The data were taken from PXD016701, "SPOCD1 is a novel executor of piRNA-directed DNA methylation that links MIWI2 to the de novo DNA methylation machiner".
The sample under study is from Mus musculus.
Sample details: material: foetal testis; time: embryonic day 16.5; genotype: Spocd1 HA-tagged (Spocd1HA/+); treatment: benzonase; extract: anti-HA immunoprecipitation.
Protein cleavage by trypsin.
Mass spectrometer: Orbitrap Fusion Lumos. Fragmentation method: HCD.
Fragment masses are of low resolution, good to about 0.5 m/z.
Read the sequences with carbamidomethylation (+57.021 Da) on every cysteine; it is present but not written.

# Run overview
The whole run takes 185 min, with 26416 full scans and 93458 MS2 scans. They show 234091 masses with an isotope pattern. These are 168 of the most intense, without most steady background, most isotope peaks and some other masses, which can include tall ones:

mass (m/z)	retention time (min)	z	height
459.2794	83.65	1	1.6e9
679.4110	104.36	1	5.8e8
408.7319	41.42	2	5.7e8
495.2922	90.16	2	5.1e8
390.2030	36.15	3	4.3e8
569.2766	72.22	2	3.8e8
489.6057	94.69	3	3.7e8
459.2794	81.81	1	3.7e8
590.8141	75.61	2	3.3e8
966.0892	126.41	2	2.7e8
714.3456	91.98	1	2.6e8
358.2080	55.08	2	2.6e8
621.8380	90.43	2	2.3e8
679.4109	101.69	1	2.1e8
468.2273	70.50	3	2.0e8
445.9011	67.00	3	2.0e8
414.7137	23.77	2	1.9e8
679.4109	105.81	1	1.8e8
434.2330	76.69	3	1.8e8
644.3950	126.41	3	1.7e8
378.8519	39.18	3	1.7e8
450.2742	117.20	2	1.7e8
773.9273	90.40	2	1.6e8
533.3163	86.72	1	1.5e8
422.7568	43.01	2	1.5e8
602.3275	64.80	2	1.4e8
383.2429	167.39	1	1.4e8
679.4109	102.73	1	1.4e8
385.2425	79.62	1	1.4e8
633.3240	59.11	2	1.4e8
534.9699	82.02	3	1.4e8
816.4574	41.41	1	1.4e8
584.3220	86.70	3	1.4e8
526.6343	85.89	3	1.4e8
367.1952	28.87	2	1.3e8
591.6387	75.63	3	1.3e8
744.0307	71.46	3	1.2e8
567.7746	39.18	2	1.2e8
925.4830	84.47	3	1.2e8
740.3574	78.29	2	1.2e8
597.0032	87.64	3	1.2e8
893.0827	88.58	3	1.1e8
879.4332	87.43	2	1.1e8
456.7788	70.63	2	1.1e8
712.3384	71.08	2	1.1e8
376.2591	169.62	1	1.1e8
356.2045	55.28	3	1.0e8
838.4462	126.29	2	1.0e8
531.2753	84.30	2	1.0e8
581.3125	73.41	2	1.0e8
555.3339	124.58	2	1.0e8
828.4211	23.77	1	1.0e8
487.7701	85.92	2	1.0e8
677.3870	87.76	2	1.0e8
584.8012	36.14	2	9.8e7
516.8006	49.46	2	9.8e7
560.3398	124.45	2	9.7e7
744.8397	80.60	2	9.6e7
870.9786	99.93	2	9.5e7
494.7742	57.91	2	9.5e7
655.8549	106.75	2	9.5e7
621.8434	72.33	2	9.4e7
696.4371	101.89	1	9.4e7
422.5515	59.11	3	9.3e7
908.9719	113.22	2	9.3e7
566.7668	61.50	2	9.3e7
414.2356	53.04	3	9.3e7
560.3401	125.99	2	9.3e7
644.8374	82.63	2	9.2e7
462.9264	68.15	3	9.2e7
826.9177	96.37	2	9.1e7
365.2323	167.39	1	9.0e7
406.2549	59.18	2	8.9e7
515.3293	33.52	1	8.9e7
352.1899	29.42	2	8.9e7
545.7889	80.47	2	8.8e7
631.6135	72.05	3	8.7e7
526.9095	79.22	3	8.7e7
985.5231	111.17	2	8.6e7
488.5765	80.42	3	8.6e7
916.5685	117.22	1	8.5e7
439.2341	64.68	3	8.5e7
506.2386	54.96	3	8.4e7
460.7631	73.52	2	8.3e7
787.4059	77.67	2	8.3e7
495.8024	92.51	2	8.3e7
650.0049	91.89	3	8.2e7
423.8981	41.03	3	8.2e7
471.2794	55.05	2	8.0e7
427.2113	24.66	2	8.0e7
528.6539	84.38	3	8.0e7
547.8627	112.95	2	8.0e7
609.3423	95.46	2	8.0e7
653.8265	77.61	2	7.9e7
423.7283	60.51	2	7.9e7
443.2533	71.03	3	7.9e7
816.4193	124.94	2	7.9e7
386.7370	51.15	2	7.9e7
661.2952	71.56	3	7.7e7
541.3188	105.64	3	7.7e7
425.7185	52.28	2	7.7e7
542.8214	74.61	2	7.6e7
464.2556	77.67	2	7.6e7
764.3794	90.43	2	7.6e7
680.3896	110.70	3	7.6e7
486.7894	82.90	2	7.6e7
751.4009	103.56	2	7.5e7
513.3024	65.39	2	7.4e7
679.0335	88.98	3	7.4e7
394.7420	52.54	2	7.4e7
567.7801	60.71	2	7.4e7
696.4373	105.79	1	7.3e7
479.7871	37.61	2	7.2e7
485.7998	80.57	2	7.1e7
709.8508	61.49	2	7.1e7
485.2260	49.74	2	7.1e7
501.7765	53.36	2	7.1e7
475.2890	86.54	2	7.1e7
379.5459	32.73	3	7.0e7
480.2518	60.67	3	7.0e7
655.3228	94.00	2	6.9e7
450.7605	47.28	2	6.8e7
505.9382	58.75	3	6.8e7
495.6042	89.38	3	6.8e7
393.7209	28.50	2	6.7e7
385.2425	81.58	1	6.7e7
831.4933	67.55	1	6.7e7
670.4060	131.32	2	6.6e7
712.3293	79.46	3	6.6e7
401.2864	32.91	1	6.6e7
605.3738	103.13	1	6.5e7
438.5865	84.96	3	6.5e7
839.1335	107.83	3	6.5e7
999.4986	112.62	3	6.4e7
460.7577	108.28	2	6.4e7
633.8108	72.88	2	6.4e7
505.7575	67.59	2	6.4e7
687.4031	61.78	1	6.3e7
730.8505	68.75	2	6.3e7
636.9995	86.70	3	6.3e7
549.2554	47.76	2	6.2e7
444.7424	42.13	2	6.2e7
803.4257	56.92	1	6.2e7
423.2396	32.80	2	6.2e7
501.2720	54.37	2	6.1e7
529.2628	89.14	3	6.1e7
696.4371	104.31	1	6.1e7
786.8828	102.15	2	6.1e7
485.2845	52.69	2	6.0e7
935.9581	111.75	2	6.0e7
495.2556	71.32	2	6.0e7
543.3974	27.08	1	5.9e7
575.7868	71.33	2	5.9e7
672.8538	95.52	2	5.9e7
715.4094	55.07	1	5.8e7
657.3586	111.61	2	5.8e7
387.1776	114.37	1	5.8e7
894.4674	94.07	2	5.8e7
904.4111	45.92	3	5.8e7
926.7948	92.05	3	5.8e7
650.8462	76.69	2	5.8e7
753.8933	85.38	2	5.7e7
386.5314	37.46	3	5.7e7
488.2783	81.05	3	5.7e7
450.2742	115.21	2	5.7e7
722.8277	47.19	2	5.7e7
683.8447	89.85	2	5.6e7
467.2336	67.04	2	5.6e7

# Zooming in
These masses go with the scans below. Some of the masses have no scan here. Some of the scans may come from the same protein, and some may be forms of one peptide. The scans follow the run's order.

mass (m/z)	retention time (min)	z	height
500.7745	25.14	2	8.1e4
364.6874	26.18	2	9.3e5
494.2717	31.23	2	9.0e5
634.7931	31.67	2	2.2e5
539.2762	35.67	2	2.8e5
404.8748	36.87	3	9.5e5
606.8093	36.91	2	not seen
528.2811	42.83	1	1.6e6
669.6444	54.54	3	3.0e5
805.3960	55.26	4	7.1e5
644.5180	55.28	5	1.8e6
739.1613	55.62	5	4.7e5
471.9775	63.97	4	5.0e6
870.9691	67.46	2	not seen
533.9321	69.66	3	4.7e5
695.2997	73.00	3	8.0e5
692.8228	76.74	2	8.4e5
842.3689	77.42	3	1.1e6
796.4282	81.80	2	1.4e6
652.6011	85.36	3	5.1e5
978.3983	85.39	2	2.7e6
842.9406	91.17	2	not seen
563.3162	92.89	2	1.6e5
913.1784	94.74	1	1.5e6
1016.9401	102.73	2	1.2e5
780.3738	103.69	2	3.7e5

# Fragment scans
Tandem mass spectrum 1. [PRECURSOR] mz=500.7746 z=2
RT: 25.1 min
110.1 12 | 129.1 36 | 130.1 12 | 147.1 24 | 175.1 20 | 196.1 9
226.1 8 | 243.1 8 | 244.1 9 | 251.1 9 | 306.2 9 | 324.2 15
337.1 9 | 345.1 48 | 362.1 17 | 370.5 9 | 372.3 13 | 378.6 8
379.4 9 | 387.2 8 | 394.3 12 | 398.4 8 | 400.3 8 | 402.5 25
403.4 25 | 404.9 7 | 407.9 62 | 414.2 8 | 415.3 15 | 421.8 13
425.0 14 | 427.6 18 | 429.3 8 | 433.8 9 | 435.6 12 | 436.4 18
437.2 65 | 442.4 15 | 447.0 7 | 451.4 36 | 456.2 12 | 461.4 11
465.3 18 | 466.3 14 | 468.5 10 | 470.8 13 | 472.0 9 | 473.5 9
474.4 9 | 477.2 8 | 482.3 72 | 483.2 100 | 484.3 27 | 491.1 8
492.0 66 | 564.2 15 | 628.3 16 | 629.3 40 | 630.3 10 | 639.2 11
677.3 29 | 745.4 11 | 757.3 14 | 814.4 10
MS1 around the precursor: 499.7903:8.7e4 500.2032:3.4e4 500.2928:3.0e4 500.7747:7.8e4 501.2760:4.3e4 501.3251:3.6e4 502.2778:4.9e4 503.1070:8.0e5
Fragment ions: 147.1 is y1+ +K | 362.1 is y3+ +SK | 477.2 is y4+ +D | 564.2 is y5+ +S | 677.3 is y6+ +L | 814.4 is y7+ +H | 407.9 is y7++ | 451.4 is y8++ +S | 324.2 is b3+ +VSH | 437.2 is b4+ +L | 639.2 is b6+ +SD | 129.1 is y1-H2O+ | 345.1 is y3-NH3+ | 306.2 is b3-H2O+ | 492.0 is precursor-H2O++ | 110.1 is imm(H)
ID: VSHLSDSKK
Confidence: confident
Protein: Protein RRP5 homolog (Pdcd11, Q6NS46)

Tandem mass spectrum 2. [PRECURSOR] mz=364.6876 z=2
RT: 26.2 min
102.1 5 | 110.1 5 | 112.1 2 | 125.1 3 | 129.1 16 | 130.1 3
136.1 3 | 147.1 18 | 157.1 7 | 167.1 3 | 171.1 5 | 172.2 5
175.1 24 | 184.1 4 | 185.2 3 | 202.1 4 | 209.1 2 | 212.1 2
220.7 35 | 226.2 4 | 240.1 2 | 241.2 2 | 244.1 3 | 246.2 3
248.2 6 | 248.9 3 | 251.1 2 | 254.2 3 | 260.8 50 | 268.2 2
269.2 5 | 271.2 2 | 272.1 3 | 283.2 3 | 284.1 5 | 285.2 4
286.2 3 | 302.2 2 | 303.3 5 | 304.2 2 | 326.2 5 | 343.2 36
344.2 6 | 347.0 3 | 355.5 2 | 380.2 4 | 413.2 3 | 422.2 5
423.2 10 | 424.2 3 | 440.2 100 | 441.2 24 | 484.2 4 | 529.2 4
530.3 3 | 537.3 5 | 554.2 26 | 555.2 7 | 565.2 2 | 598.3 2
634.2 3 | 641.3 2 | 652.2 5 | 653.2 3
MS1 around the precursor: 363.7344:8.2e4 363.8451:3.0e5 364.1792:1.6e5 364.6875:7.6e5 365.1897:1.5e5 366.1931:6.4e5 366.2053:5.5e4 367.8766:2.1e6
Fragment ions: 246.2 is y2+ +AR | 343.2 is y3+ +P | 440.2 is y4+ +P | 220.7 is y4++ | 641.3 is y6+ +SN | 326.2 is y3-NH3+ | 423.2 is y4-NH3+ | 271.2 is b3-H2O+ | 272.1 is b3-NH3+ | 147.1 is a2+ | 175.1 is y1+ or b2+ | 554.2 is y5+ or b6+ | 424.2 is y4-NH3+ isotope | 441.2 is y4+ isotope
ID: SSNPPAR
Confidence: confident
Protein: Eukaryotic translation initiation factor 4B (Eif4b, Q8BGD9) (or a close relative)

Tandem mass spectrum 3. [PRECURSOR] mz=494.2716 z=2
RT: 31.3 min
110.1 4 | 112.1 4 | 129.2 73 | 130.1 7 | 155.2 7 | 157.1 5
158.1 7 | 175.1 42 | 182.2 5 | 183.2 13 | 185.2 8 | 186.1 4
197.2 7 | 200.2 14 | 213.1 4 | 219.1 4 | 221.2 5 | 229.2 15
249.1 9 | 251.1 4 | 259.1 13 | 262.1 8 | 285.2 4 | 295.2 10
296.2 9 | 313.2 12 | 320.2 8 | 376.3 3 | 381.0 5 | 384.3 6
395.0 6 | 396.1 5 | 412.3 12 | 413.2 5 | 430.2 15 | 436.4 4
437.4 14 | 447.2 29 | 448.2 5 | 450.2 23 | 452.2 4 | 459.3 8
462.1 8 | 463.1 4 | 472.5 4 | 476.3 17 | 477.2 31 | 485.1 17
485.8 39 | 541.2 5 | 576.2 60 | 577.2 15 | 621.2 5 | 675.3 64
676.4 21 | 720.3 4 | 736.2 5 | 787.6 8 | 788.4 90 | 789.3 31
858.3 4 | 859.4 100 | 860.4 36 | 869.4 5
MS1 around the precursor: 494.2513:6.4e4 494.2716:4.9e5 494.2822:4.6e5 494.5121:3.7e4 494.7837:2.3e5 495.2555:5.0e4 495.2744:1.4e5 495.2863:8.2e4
Fragment ions: 175.1 is y1+ +R | 788.4 is y6+ | 859.4 is y7+ +A | 430.2 is y7++ | 200.2 is b2+ +KA | 157.1 is y1-H2O+ | 158.1 is y1-NH3+ | 229.2 is y2-NH3+ | 182.2 is b2-H2O+ | 183.2 is b2-NH3+ | 789.3 is y6+ isotope | 860.4 is y7+ isotope
ID: KAREQEAR
Confidence: doubtful

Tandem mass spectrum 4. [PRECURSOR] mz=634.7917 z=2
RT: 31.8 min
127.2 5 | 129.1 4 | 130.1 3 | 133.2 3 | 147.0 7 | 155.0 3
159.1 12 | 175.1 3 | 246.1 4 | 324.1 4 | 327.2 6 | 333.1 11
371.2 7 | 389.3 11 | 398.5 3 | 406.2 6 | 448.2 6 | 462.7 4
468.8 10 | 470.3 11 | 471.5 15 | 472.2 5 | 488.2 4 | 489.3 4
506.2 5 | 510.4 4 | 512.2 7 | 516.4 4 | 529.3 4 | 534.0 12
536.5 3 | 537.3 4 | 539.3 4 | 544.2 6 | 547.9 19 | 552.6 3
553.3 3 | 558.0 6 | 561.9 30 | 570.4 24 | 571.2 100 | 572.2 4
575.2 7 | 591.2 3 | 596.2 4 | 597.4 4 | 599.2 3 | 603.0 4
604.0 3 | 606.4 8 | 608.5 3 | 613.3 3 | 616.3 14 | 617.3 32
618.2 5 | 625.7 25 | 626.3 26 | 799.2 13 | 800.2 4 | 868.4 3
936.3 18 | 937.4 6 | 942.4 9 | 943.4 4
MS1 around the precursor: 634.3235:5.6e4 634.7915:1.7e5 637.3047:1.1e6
Fragment ions: 147.0 is y1+ +K | 333.1 is y2+ +W | 470.3 is y3+ +H | 942.4 is y8+ | 155.0 is b2+ +GP | 327.2 is b4+ +GD | 799.2 is b9+ | 936.3 is b10+ +H | 468.8 is b10++ | 561.9 is b11++ +W | 129.1 is y1-H2O+ | 868.4 is y7-NH3+ | 625.7 is precursor-H2O++ | 159.1 is imm(W) | 800.2 is b9+ isotope | 937.4 is b10+ isotope | 943.4 is y8+ isotope
ID: GPGDGGSRDHWK
Confidence: confident
Protein: Eukaryotic translation initiation factor 4B (Eif4b, Q8BGD9)

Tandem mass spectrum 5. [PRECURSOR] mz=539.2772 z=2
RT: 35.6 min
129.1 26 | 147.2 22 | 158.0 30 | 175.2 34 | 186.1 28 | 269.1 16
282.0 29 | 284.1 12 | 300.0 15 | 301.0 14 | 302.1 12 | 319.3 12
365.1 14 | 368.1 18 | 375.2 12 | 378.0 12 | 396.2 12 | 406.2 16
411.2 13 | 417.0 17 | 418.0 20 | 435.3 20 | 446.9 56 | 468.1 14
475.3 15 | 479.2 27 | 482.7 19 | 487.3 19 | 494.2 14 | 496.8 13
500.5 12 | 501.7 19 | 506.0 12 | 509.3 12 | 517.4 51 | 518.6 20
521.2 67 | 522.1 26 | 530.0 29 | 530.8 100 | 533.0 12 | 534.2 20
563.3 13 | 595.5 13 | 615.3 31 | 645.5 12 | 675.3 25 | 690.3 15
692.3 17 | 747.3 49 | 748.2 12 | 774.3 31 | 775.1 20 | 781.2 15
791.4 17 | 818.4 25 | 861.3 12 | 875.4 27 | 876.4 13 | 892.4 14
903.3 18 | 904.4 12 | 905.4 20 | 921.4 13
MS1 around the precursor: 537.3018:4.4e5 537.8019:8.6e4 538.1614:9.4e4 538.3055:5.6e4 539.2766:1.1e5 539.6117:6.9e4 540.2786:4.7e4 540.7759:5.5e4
Fragment ions: 175.2 is y1+ +R | 563.3 is y4+ +MTR | 692.3 is y5+ +E | 791.4 is y6+ +V | 396.2 is y6++ | 892.4 is y7+ +T | 446.9 is y7++ | 186.1 is b2+ +NA | 747.3 is b7+ | 903.3 is b8+ +R | 269.1 is b3-H2O+ | 368.1 is b4-H2O+ | 158.0 is a2+ or y1-NH3+ | 875.4 is y7-NH3+ or a8+ | 748.2 is b7+ isotope | 904.4 is b8+ isotope
ID: NATVEMTRR
Confidence: confident
Protein: Mothers against decapentaplegic homolog 2 (Smad2, Q62432)

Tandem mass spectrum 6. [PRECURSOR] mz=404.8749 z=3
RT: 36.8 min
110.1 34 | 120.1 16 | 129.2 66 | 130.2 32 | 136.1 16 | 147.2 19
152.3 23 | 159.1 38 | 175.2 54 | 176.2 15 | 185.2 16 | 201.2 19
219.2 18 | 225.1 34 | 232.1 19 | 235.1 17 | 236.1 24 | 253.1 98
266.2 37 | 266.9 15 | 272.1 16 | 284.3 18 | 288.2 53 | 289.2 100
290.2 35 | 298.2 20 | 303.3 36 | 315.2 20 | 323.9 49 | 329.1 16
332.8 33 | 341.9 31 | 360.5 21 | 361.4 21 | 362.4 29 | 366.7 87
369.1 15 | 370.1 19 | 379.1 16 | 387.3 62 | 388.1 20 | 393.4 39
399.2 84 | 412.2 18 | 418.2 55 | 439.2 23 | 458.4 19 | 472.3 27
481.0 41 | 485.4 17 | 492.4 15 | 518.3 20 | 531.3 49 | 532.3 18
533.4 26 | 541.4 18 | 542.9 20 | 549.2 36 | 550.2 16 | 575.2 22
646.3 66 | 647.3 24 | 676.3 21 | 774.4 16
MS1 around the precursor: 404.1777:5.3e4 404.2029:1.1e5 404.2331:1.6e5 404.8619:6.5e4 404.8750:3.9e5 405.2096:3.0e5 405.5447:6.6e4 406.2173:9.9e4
Fragment ions: 147.2 is y1+ +K | 303.3 is y2+ +R | 152.3 is y2++ | 418.2 is y3+ +D | 531.3 is y4+ +L | 266.2 is y4++ | 646.3 is y5+ +D | 323.9 is y5++ | 774.4 is y6+ +K | 481.0 is y7++ +W | 549.2 is y8++ +H | 366.7 is y8+++ | 253.1 is b2+ +DH | 439.2 is b3+ +W | 284.3 is b4++ +K | 341.9 is b5++ +D | 129.2 is y1-H2O+ | 235.1 is b2-H2O+ | 225.1 is a2+ | 399.2 is precursor-H2O+++ | 110.1 is imm(H) | 159.1 is imm(W) | 532.3 is y4+ isotope | 647.3 is y5+ isotope
ID: DHWKDLDRK
Confidence: confident
Protein: Eukaryotic translation initiation factor 4B (Eif4b, Q8BGD9)

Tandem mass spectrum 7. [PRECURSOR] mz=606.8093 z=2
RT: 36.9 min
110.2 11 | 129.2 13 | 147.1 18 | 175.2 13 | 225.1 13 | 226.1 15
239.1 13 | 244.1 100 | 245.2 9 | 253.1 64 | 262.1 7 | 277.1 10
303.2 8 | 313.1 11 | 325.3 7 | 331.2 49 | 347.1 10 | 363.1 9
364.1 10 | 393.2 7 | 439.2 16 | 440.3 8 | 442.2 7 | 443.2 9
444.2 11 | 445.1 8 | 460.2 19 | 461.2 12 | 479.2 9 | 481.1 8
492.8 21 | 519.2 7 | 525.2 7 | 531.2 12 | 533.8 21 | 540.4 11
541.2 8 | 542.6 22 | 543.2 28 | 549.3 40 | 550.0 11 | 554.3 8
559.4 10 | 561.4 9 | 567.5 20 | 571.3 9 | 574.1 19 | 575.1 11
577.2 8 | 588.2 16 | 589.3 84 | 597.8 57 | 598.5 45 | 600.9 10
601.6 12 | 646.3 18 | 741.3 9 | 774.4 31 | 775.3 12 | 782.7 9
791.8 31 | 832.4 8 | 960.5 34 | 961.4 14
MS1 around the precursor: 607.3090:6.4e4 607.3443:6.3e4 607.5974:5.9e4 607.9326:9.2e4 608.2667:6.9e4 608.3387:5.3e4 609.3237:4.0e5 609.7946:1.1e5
The same neutral mass as scan 6, at another charge and at about the same time. The peaks in common include that scan's b2+, b3+, y1+, y2+, y4+, y5+, y6+ and y8++.
Fragment ions: 147.1 is y1+ +K | 303.2 is y2+ +R | 531.2 is y4+ +LD | 646.3 is y5+ +D | 774.4 is y6+ +K | 960.5 is y7+ +W | 549.3 is y8++ +H | 253.1 is b2+ +DH | 439.2 is b3+ +W | 129.2 is y1-H2O+ | 225.1 is a2+ | 597.8 is precursor-H2O++ | 110.2 is imm(H) | 775.3 is y6+ isotope | 961.4 is y7+ isotope
ID: DHWKDLDRK
Confidence: confident
Protein: Eukaryotic translation initiation factor 4B (Eif4b, Q8BGD9)

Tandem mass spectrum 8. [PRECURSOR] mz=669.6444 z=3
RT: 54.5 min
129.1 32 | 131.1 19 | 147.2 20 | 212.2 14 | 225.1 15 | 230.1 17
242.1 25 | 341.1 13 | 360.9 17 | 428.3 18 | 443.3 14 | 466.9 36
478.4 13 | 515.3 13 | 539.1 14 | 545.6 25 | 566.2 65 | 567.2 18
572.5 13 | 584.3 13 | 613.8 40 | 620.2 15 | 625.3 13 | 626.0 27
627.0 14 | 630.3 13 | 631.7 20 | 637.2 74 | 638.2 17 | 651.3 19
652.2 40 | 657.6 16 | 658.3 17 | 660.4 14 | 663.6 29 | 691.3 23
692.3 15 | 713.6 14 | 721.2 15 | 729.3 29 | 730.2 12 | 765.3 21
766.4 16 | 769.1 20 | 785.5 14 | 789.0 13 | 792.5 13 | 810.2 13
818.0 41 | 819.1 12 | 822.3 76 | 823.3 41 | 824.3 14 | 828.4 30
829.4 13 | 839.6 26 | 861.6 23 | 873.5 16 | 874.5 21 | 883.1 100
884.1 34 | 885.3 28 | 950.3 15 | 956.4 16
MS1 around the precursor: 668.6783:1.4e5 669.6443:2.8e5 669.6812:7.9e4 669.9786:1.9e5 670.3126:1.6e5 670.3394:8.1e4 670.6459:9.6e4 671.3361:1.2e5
Fragment ions: 566.2 is y5+ | 637.2 is y6+ +A | 765.3 is y7+ +Q | 822.3 is y8+ +G | 950.3 is y9+ +Q | 515.3 is b5+ | 729.3 is b7+ +DV | 828.4 is b8+ +V | 443.3 is b9++ +G | 956.4 is b10+ +A | 873.5 is b18++ | 620.2 is y6-NH3+ | 584.3 is b12-H2O++ | 663.6 is precursor-H2O+++ | 567.2 is y5+ isotope | 638.2 is y6+ isotope | 730.2 is b7+ isotope | 823.3 is y8+ isotope | 829.4 is b8+ isotope
ID: DGN(deam)KVDVVGATQGQAGSCSR
Confidence: fairly confident
Protein: Eukaryotic translation initiation factor 4B (Eif4b, Q8BGD9)

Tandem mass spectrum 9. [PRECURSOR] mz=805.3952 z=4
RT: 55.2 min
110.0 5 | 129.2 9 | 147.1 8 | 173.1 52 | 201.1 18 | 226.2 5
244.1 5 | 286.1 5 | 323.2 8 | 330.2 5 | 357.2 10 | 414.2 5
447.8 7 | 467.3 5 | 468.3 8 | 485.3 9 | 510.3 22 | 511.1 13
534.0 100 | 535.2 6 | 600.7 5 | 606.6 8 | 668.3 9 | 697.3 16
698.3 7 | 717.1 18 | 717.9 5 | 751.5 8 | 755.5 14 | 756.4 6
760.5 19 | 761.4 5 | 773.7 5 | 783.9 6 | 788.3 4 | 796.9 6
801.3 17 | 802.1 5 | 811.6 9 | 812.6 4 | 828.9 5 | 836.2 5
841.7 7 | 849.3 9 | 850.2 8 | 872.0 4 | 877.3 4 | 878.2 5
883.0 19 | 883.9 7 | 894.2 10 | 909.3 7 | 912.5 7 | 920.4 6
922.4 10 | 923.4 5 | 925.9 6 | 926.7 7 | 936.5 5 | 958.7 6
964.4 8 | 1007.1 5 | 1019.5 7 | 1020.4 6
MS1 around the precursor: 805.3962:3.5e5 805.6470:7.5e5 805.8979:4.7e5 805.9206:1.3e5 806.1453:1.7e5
Fragment ions: 147.1 is y1+ +K | 357.2 is y3+ +PL | 485.3 is y4+ +Q | 697.3 is y6+ +PD | 922.4 is y8+ +PK | 1019.5 is y9+ +P | 510.3 is y9++ | 668.3 is y12++ +TSK | 717.1 is y13++ +P | 760.5 is y14++ +S | 828.9 is y15++ +H | 606.6 is y16+++ +C | 811.6 is y21+++ | 849.3 is y22+++ +L | 883.0 is y23+++ +T | 201.1 is b2+ +SL | 330.2 is b3+ +E | 894.2 is b15++ | 467.3 is y4-H2O+ | 751.5 is y14-H2O++ | 173.1 is a2+ | 110.0 is imm(H) | 698.3 is y6+ isotope | 923.4 is y8+ isotope
ID: SLENETLNKEEDCHSPTSKPPKPDQPLK
Confidence: confident
Protein: Eukaryotic translation initiation factor 4B (Eif4b, Q8BGD9)

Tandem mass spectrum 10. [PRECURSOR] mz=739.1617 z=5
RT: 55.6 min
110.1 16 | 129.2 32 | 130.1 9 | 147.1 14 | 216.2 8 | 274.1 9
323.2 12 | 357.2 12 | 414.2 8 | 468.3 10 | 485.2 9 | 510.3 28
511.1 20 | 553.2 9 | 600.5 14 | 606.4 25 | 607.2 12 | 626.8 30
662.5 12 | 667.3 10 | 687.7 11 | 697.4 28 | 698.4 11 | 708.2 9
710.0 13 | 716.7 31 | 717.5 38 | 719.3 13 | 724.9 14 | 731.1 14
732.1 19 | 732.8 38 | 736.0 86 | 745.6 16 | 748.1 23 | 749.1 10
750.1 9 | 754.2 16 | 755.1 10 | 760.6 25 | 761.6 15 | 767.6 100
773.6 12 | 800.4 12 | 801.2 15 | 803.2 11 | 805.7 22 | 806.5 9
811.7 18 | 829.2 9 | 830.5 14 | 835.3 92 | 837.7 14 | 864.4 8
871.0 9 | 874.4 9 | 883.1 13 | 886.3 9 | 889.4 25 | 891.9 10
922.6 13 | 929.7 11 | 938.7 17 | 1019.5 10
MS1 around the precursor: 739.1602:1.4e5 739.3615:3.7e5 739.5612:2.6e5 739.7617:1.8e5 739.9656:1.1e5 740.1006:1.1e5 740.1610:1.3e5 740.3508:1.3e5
Compared with scan 9, this peptide measures about 473.22 Da heavier. Shared peaks include scan 9's y4+, y6+, y8+, y9+, y14++, y15++, y21+++ and y23+++.
Fragment ions: 147.1 is y1+ +K | 357.2 is y3+ +PL | 485.2 is y4+ +Q | 697.4 is y6+ +PD | 922.6 is y8+ +PK | 1019.5 is y9+ +P | 760.6 is y14++ | 829.2 is y15++ +H | 773.6 is y20+++ | 811.7 is y21+++ +N | 883.1 is y23+++ +TL | 938.7 is b16++ | 129.2 is y1-H2O+ | 468.3 is y4-NH3+ | 767.6 is y20-H2O+++ | 600.5 is y5+ or y16-H2O+++ | 110.1 is imm(H) | 698.4 is y6+ isotope
ID: ESEKSLENETLNKEEDCHSPTSKPPKPDQPLK
Confidence: confident
Protein: Eukaryotic translation initiation factor 4B (Eif4b, Q8BGD9)

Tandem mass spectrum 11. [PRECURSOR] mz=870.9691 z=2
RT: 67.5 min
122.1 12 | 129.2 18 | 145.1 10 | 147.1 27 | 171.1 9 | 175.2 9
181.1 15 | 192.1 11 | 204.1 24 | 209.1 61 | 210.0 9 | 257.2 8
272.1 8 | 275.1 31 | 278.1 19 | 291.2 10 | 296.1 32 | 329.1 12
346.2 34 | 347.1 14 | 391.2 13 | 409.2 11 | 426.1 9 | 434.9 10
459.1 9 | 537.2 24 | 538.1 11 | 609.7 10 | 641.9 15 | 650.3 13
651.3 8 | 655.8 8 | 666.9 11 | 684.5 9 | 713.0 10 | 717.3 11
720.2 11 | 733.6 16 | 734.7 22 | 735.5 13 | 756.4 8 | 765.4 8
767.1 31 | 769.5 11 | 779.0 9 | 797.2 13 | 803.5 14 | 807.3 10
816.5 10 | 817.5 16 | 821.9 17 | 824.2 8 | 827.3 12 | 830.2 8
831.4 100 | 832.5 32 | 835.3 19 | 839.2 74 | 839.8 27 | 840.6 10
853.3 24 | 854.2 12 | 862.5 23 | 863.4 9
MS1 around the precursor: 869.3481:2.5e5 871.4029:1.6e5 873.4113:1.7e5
Fragment ions: 147.1 is y1+ +K | 204.1 is y2+ +G | 275.1 is y3+ +A | 346.2 is y4+ +A | 717.3 is y7+ +EEI | 816.5 is y8+ +V | 666.9 is y12++ | 767.1 is y14++ +SI | 209.1 is b2+ +AH | 296.1 is b3+ +S | 409.2 is b4+ +I | 537.2 is b5+ +Q | 650.3 is b6+ +I | 797.2 is b7+ +M(ox) | 257.2 is y3-H2O+ | 278.1 is b3-H2O+ | 391.2 is b4-H2O+ | 181.1 is a2+ | 538.1 is b5+ isotope
ID: AHSIQIM(ox)KVEEIAAGK
Confidence: confident
Protein: Large ribosomal subunit protein eL20 (Rpl18a, P62717)

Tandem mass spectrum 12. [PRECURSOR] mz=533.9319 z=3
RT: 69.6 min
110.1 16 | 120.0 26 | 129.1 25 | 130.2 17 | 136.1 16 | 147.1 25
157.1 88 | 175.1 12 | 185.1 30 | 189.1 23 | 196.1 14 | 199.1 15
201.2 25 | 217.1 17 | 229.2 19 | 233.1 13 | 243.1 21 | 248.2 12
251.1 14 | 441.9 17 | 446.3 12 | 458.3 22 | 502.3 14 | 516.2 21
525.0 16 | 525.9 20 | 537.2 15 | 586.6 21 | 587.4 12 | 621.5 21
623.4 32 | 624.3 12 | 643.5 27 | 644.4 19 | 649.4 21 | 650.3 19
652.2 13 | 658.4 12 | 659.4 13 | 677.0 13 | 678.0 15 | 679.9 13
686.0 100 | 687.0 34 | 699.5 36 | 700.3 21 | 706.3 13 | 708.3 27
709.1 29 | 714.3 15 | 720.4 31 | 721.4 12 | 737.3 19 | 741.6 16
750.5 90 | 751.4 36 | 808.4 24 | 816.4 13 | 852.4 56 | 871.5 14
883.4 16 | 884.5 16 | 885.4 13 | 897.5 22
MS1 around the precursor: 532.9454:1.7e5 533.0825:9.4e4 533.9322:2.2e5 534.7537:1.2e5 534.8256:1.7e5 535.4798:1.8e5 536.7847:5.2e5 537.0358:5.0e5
Fragment ions: 147.1 is y1+ +K | 502.3 is y4+ +NLK | 649.4 is y5+ +F | 720.4 is y6+ +A | 883.4 is y7+ +Y | 708.3 is y11++ | 185.1 is b2+ +AI | 157.1 is a2+ | 120.0 is imm(F) | 136.1 is imm(Y) | 721.4 is y6+ isotope
ID: AIENCEYAFNLKK
Confidence: confident
Protein: Mothers against decapentaplegic homolog 2 (Smad2, Q62432)

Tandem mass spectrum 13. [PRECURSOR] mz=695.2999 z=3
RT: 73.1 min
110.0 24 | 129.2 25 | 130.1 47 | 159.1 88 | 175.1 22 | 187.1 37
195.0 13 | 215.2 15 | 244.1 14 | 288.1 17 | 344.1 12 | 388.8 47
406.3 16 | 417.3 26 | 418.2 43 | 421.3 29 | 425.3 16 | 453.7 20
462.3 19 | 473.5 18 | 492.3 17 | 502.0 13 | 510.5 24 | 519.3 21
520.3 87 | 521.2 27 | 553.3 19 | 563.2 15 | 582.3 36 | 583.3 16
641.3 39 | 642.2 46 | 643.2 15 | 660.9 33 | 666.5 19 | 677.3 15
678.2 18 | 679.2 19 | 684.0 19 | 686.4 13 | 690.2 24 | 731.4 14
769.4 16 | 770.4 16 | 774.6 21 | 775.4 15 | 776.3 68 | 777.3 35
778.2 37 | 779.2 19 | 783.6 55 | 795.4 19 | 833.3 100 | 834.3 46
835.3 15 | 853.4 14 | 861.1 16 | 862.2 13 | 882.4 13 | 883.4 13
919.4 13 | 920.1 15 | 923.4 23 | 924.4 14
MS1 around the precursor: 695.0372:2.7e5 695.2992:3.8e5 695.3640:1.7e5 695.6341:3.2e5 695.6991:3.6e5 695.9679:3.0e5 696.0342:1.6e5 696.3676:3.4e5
Fragment ions: 418.2 is y4+ | 519.3 is y5+ +T | 679.2 is y6+ +C | 776.3 is y7+ +P | 388.8 is y7++ | 833.3 is y8+ +G | 417.3 is y8++ | 510.5 is y9++ +W | 778.2 is b7+ | 783.6 is b13++ | 882.4 is b15++ +TP | 159.1 is imm(W) | 777.3 is y7+ isotope | 779.2 is b7+ isotope | 834.3 is y8+ isotope
ID: KGSECSEWTWGPCTPSSK
Confidence: fairly confident
Protein: Midkine (Mdk, P12025)

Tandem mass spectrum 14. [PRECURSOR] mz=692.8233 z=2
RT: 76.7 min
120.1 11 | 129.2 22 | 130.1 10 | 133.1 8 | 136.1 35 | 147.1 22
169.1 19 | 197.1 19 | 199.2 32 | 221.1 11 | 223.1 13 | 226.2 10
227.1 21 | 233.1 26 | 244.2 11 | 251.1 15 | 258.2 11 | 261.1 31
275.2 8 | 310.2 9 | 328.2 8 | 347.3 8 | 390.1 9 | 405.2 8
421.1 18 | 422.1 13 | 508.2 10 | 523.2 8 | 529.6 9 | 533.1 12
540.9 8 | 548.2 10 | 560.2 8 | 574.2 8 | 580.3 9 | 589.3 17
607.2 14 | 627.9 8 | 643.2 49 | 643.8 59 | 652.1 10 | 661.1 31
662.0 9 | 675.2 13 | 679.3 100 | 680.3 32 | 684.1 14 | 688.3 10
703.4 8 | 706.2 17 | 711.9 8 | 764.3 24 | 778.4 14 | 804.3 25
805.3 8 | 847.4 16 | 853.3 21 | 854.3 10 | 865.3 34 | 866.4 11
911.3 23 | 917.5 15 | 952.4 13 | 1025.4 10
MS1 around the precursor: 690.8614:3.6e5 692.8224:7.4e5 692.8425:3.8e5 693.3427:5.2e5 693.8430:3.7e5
Fragment ions: 147.1 is y1+ +K | 275.2 is y2+ +Q | 679.3 is y5+ +PCF | 778.4 is y6+ +V | 865.3 is y7+ +S | 1025.4 is y8+ +C | 643.2 is y10++ +PY | 197.1 is b2+ +VP | 607.2 is b5+ +YCS | 706.2 is b6+ +V | 129.2 is y1-H2O+ | 258.2 is y2-NH3+ | 405.2 is y3-NH3+ | 847.4 is y7-H2O+ | 589.3 is b5-H2O+ | 688.3 is b6-H2O+ | 169.1 is a2+ | 120.1 is imm(F) | 136.1 is imm(Y) | 680.3 is y5+ isotope | 866.4 is y7+ isotope
ID: VPYCSVPCFQK
Confidence: confident
Protein: Zinc finger HIT domain-containing protein 3 (Znhit3, Q9CQK1)

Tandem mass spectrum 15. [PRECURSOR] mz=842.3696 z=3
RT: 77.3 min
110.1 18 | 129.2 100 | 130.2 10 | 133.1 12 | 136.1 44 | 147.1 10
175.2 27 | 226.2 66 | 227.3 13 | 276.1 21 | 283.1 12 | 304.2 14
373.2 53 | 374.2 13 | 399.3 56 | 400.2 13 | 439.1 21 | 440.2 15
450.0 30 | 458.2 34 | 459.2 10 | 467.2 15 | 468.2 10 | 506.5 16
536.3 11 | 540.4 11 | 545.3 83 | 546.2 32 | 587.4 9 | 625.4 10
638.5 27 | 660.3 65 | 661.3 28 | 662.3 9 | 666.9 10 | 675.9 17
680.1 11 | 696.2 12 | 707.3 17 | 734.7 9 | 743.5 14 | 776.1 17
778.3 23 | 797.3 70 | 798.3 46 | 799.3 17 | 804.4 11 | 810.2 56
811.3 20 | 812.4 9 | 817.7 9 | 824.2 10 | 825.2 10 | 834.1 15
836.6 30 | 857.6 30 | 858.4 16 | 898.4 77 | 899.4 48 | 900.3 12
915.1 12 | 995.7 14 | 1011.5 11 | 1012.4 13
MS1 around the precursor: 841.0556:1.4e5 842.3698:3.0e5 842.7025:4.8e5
Fragment ions: 175.2 is y1+ +R | 458.2 is y4+ +PSV | 545.3 is y5+ +S | 660.3 is y6+ +D | 797.3 is y7+ +H | 399.3 is y7++ | 898.4 is y8+ +T | 450.0 is y8++ | 1011.5 is y9+ +L | 638.5 is y11++ +TY | 776.1 is y13++ +CD | 857.6 is y14++ +Y | 915.1 is y15++ +D | 226.2 is b2+ +PK | 373.2 is b3+ +F | 536.3 is b4+ +Y | 625.4 is b9++ | 675.9 is b10++ +T | 666.9 is b10-H2O++ | 696.2 is b5+ or y12++ | 110.1 is imm(H) | 136.1 is imm(Y) | 374.2 is b3+ isotope | 459.2 is y4+ isotope | 546.2 is y5+ isotope | 661.3 is y6+ isotope | 798.3 is y7+ isotope | 899.4 is y8+ isotope
ID: PKFYCDYCDTYLTHDSPSVR with an M+1 precursor
Confidence: fairly confident
Protein: U1 small nuclear ribonucleoprotein C (Snrpc, Q62241)

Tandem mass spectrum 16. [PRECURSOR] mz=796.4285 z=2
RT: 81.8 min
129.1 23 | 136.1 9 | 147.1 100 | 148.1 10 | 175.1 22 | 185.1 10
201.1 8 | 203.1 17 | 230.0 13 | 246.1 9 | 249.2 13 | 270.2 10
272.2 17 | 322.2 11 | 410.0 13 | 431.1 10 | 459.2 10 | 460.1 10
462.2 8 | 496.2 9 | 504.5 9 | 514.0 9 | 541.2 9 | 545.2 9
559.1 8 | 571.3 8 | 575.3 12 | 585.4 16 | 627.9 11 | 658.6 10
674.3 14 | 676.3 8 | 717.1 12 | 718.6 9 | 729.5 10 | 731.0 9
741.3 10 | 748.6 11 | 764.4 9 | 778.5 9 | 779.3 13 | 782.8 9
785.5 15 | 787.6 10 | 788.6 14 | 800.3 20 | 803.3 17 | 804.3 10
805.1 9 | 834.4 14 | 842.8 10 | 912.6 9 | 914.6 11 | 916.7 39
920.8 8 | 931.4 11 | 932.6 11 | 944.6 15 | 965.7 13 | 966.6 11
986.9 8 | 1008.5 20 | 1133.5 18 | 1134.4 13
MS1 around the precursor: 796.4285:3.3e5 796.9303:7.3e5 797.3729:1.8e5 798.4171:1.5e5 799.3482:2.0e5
Fragment ions: none made
ID: unidentified

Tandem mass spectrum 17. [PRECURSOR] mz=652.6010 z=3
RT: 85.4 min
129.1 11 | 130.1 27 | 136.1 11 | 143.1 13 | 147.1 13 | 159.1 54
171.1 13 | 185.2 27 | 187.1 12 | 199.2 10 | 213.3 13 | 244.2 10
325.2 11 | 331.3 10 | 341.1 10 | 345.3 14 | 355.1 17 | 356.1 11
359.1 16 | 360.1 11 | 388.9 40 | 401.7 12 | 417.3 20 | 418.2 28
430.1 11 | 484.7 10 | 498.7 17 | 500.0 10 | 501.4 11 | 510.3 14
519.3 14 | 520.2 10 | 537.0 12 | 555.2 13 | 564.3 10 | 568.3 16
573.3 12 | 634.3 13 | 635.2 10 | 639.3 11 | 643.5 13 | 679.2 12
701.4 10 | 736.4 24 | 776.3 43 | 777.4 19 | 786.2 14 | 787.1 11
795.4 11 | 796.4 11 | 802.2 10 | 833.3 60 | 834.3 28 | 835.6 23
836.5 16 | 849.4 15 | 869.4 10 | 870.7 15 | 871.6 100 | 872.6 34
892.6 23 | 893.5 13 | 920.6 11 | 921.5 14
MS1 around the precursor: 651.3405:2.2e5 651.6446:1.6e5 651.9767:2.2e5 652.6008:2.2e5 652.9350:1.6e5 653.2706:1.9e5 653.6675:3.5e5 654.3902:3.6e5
Against scan 13, the neutral mass is about 128.10 Da lighter. The peaks in common include scan 13's y4+, y5+, y6+, y7+, y7++, y8+, y8++ and y9++.
Fragment ions: 147.1 is y1+ +K | 418.2 is y4+ +PSS | 519.3 is y5+ +T | 679.2 is y6+ +C | 776.3 is y7+ +P | 388.9 is y7++ | 833.3 is y8+ +G | 417.3 is y8++ | 510.3 is y9++ +W | 639.3 is b11++ | 129.1 is y1-H2O+ | 130.1 is y1-NH3+ | 159.1 is imm(W) | 777.4 is y7+ isotope | 834.3 is y8+ isotope
ID: GSECSEWTWGPCTPSSK
Confidence: confident
Protein: Midkine (Mdk, P12025)

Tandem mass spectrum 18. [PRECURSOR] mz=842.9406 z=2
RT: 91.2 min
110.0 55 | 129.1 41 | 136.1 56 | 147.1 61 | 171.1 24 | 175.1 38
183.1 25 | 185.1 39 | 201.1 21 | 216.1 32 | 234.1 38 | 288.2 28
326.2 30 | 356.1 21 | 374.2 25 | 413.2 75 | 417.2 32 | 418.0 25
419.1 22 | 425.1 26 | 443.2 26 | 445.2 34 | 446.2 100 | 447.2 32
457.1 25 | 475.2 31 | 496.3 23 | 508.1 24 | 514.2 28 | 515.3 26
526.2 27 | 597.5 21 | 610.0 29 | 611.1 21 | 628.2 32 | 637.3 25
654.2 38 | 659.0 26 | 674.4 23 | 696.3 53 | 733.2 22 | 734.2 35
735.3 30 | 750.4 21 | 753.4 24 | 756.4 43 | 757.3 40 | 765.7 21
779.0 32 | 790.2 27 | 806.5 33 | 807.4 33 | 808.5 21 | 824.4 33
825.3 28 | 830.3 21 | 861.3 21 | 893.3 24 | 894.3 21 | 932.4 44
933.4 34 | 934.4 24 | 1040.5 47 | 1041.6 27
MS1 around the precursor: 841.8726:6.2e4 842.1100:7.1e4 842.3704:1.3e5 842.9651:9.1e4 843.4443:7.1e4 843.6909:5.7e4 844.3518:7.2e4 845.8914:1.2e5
Fragment ions: 147.1 is y1+ +K | 234.1 is y2+ +S | 446.2 is y4+ +PD | 733.2 is y7+ +SSL | 861.3 is y8+ +Q | 932.4 is y9+ +A | 185.1 is b2+ +SP | 413.2 is b4+ +LD | 526.2 is b5+ +L | 654.2 is b6+ +Q | 753.4 is b7+ +V | 824.4 is b8+ +A | 129.1 is y1-H2O+ | 637.3 is b6-NH3+ | 447.2 is y4+ isotope | 933.4 is y9+ isotope
ID: SPLDLQVAQSSLPDSK
Confidence: confident
Protein: Centrosome-associated protein ALMS1 (Alms1, Q8K4E0)

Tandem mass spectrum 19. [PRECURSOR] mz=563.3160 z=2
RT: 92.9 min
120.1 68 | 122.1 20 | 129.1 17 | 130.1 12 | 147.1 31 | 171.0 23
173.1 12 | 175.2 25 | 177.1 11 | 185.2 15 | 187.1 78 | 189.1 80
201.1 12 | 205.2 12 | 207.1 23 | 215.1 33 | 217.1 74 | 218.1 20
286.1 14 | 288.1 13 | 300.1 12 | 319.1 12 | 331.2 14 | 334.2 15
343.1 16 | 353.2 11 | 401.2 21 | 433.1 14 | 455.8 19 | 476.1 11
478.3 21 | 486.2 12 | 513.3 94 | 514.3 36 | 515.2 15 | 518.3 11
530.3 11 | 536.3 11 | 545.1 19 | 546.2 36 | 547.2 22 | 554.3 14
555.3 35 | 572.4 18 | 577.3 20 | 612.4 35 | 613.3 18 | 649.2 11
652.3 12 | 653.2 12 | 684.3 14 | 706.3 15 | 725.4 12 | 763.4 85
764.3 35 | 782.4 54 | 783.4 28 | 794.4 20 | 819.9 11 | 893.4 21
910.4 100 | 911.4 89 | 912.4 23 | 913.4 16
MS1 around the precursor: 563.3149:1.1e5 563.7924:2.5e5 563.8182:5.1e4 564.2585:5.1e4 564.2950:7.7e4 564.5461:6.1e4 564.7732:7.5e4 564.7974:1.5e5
Fragment ions: 175.2 is y1+ +R | 288.1 is y2+ +I | 513.3 is y4+ +PQ | 612.4 is y5+ +V | 725.4 is y6+ +L | 782.4 is y7+ +G | 215.1 is b2+ +DV | 401.2 is b4+ +EG | 187.1 is a2+ | 554.3 is precursor-H2O++ | 555.3 is precursor-NH3++ | 783.4 is y7+ isotope
ID: DVEGLVPQIR
Confidence: confident
Protein: Testis-specific Y-encoded-like protein 1 (Tspyl1, O88852)

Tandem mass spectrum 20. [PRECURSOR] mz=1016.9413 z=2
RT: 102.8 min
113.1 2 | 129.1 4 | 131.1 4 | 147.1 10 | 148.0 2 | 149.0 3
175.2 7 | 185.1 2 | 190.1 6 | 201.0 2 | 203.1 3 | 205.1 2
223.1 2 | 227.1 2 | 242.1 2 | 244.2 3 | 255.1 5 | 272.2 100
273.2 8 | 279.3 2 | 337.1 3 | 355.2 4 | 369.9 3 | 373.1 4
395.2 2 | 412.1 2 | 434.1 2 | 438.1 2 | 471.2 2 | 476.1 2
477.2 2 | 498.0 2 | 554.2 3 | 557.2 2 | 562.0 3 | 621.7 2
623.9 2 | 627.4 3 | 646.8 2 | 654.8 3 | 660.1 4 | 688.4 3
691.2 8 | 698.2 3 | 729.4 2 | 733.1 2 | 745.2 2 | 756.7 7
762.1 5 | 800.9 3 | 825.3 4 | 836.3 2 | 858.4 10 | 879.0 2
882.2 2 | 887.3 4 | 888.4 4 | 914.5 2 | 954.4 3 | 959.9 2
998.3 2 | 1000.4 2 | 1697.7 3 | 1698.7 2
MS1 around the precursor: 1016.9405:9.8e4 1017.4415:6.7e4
Fragment ions: 175.2 is y1+ +R | 272.2 is y2+ +P | 557.2 is y5+ +GLD | 688.4 is y6+ +M | 825.3 is y7+ +H | 954.4 is y8+ +E | 190.1 is b1+ +(ac)-M(ox) | 434.1 is b3+ +ED | 691.2 is b5+ +QE | 762.1 is b6+ +A | 255.1 is y2-NH3+ | 1697.7 is y15-NH3+ | 745.2 is b6-NH3+ | 858.4 is b7-NH3+ | 914.5 is b8-H2O+ | 1698.7 is y15-NH3+ isotope
ID: (ac)-M(ox)EDQEALGFEHMGLDPR
Confidence: confident
Protein: Probable ATP-dependent RNA helicase DDX56 (Ddx56, Q9D0R4)

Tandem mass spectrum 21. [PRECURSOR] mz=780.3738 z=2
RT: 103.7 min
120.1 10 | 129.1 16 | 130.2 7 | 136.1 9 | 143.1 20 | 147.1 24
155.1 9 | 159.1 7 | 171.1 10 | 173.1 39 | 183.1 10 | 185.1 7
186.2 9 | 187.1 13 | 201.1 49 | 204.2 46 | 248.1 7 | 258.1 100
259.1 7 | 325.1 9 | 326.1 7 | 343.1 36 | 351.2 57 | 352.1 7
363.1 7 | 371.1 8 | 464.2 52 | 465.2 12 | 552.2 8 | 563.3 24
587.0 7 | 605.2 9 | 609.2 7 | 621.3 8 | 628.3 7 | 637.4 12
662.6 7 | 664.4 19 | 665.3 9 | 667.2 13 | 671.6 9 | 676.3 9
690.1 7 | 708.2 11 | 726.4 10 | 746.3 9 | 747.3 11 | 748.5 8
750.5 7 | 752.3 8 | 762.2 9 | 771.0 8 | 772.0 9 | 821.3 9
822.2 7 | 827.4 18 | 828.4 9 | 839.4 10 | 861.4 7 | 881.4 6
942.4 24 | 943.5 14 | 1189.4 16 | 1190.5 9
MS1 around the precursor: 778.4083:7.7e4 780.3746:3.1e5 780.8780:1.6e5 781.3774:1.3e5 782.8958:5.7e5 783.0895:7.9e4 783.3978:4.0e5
Fragment ions: 147.1 is y1+ +K | 204.2 is y2+ +G | 351.2 is y3+ +F | 464.2 is y4+ +L | 563.3 is y5+ +V | 664.4 is y6+ +T | 827.4 is y7+ +Y | 942.4 is y8+ +D | 552.2 is y9++ +C | 1189.4 is y10+ +S | 201.1 is b2+ +AE | 258.1 is b3+ +G | 371.1 is b4+ +L | 129.1 is y1-H2O+ | 186.2 is y2-H2O+ | 187.1 is y2-NH3+ | 183.1 is b2-H2O+ | 173.1 is a2+ | 343.1 is a4+ | 120.1 is imm(F) | 136.1 is imm(Y) | 352.1 is y3+ isotope | 465.2 is y4+ isotope | 665.3 is y6+ isotope | 828.4 is y7+ isotope | 943.5 is y8+ isotope | 1190.5 is y10+ isotope
ID: AEGLSCDYTVLFGK
Confidence: confident
Protein: DNA oxidative demethylase ALKBH2 (Alkbh2, Q6P6J4)

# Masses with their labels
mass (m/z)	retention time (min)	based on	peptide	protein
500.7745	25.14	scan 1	VSHLSDSKK	Pdcd11
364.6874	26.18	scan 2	SSNPPAR	Eif4b (or a close relative)
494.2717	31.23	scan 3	KAREQEAR (only a guess)	-
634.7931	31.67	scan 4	GPGDGGSRDHWK	Eif4b
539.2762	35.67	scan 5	NATVEMTRR	Smad2
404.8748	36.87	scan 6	DHWKDLDRK	Eif4b
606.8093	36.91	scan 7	DHWKDLDRK	Eif4b
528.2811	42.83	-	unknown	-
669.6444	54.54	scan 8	DGN(deam)KVDVVGATQGQAGSCSR	Eif4b
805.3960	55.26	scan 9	SLENETLNKEEDCHSPTSKPPKPDQPLK	Eif4b
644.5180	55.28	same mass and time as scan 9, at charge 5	SLENETLNKEEDCHSPTSKPPKPDQPLK	Eif4b
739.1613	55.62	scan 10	ESEKSLENETLNKEEDCHSPTSKPPKPDQPLK	Eif4b
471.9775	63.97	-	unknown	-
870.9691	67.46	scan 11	AHSIQIM(ox)KVEEIAAGK	Rpl18a
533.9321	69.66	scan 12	AIENCEYAFNLKK	Smad2
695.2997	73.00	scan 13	KGSECSEWTWGPCTPSSK	Mdk
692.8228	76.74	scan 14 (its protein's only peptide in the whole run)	VPYCSVPCFQK	Znhit3 (rests on one peptide)
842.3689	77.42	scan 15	PKFYCDYCDTYLTHDSPSVR with an M+1 precursor	Snrpc
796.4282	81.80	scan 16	unknown	-
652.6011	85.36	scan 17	GSECSEWTWGPCTPSSK	Mdk
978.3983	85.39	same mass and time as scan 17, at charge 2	GSECSEWTWGPCTPSSK	Mdk
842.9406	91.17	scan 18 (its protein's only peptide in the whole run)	SPLDLQVAQSSLPDSK	Alms1 (rests on one peptide)
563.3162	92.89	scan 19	DVEGLVPQIR	Tspyl1
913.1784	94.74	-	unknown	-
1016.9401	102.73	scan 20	(ac)-M(ox)EDQEALGFEHMGLDPR	Ddx56
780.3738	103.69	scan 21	AEGLSCDYTVLFGK	Alkbh2

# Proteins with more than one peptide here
- Scans 2, 4, 6, 7, 8, 9 and 10: 6 peptides of Eukaryotic translation initiation factor 4B (Eif4b, Q8BGD9). These scans cover residues 441-472, 488-494 and 526-562 of its 611 residues. 1 of the peptides could also come from a close relative.
- Scans 5 and 12: 2 peptides of Mothers against decapentaplegic homolog 2 (Smad2, Q62432). These scans cover residues 145-157 and 322-330 of its 467 residues.
- Scans 13 and 17: 2 peptides of Midkine (Mdk, P12025). These scans cover residues 30-47 of its 140 residues.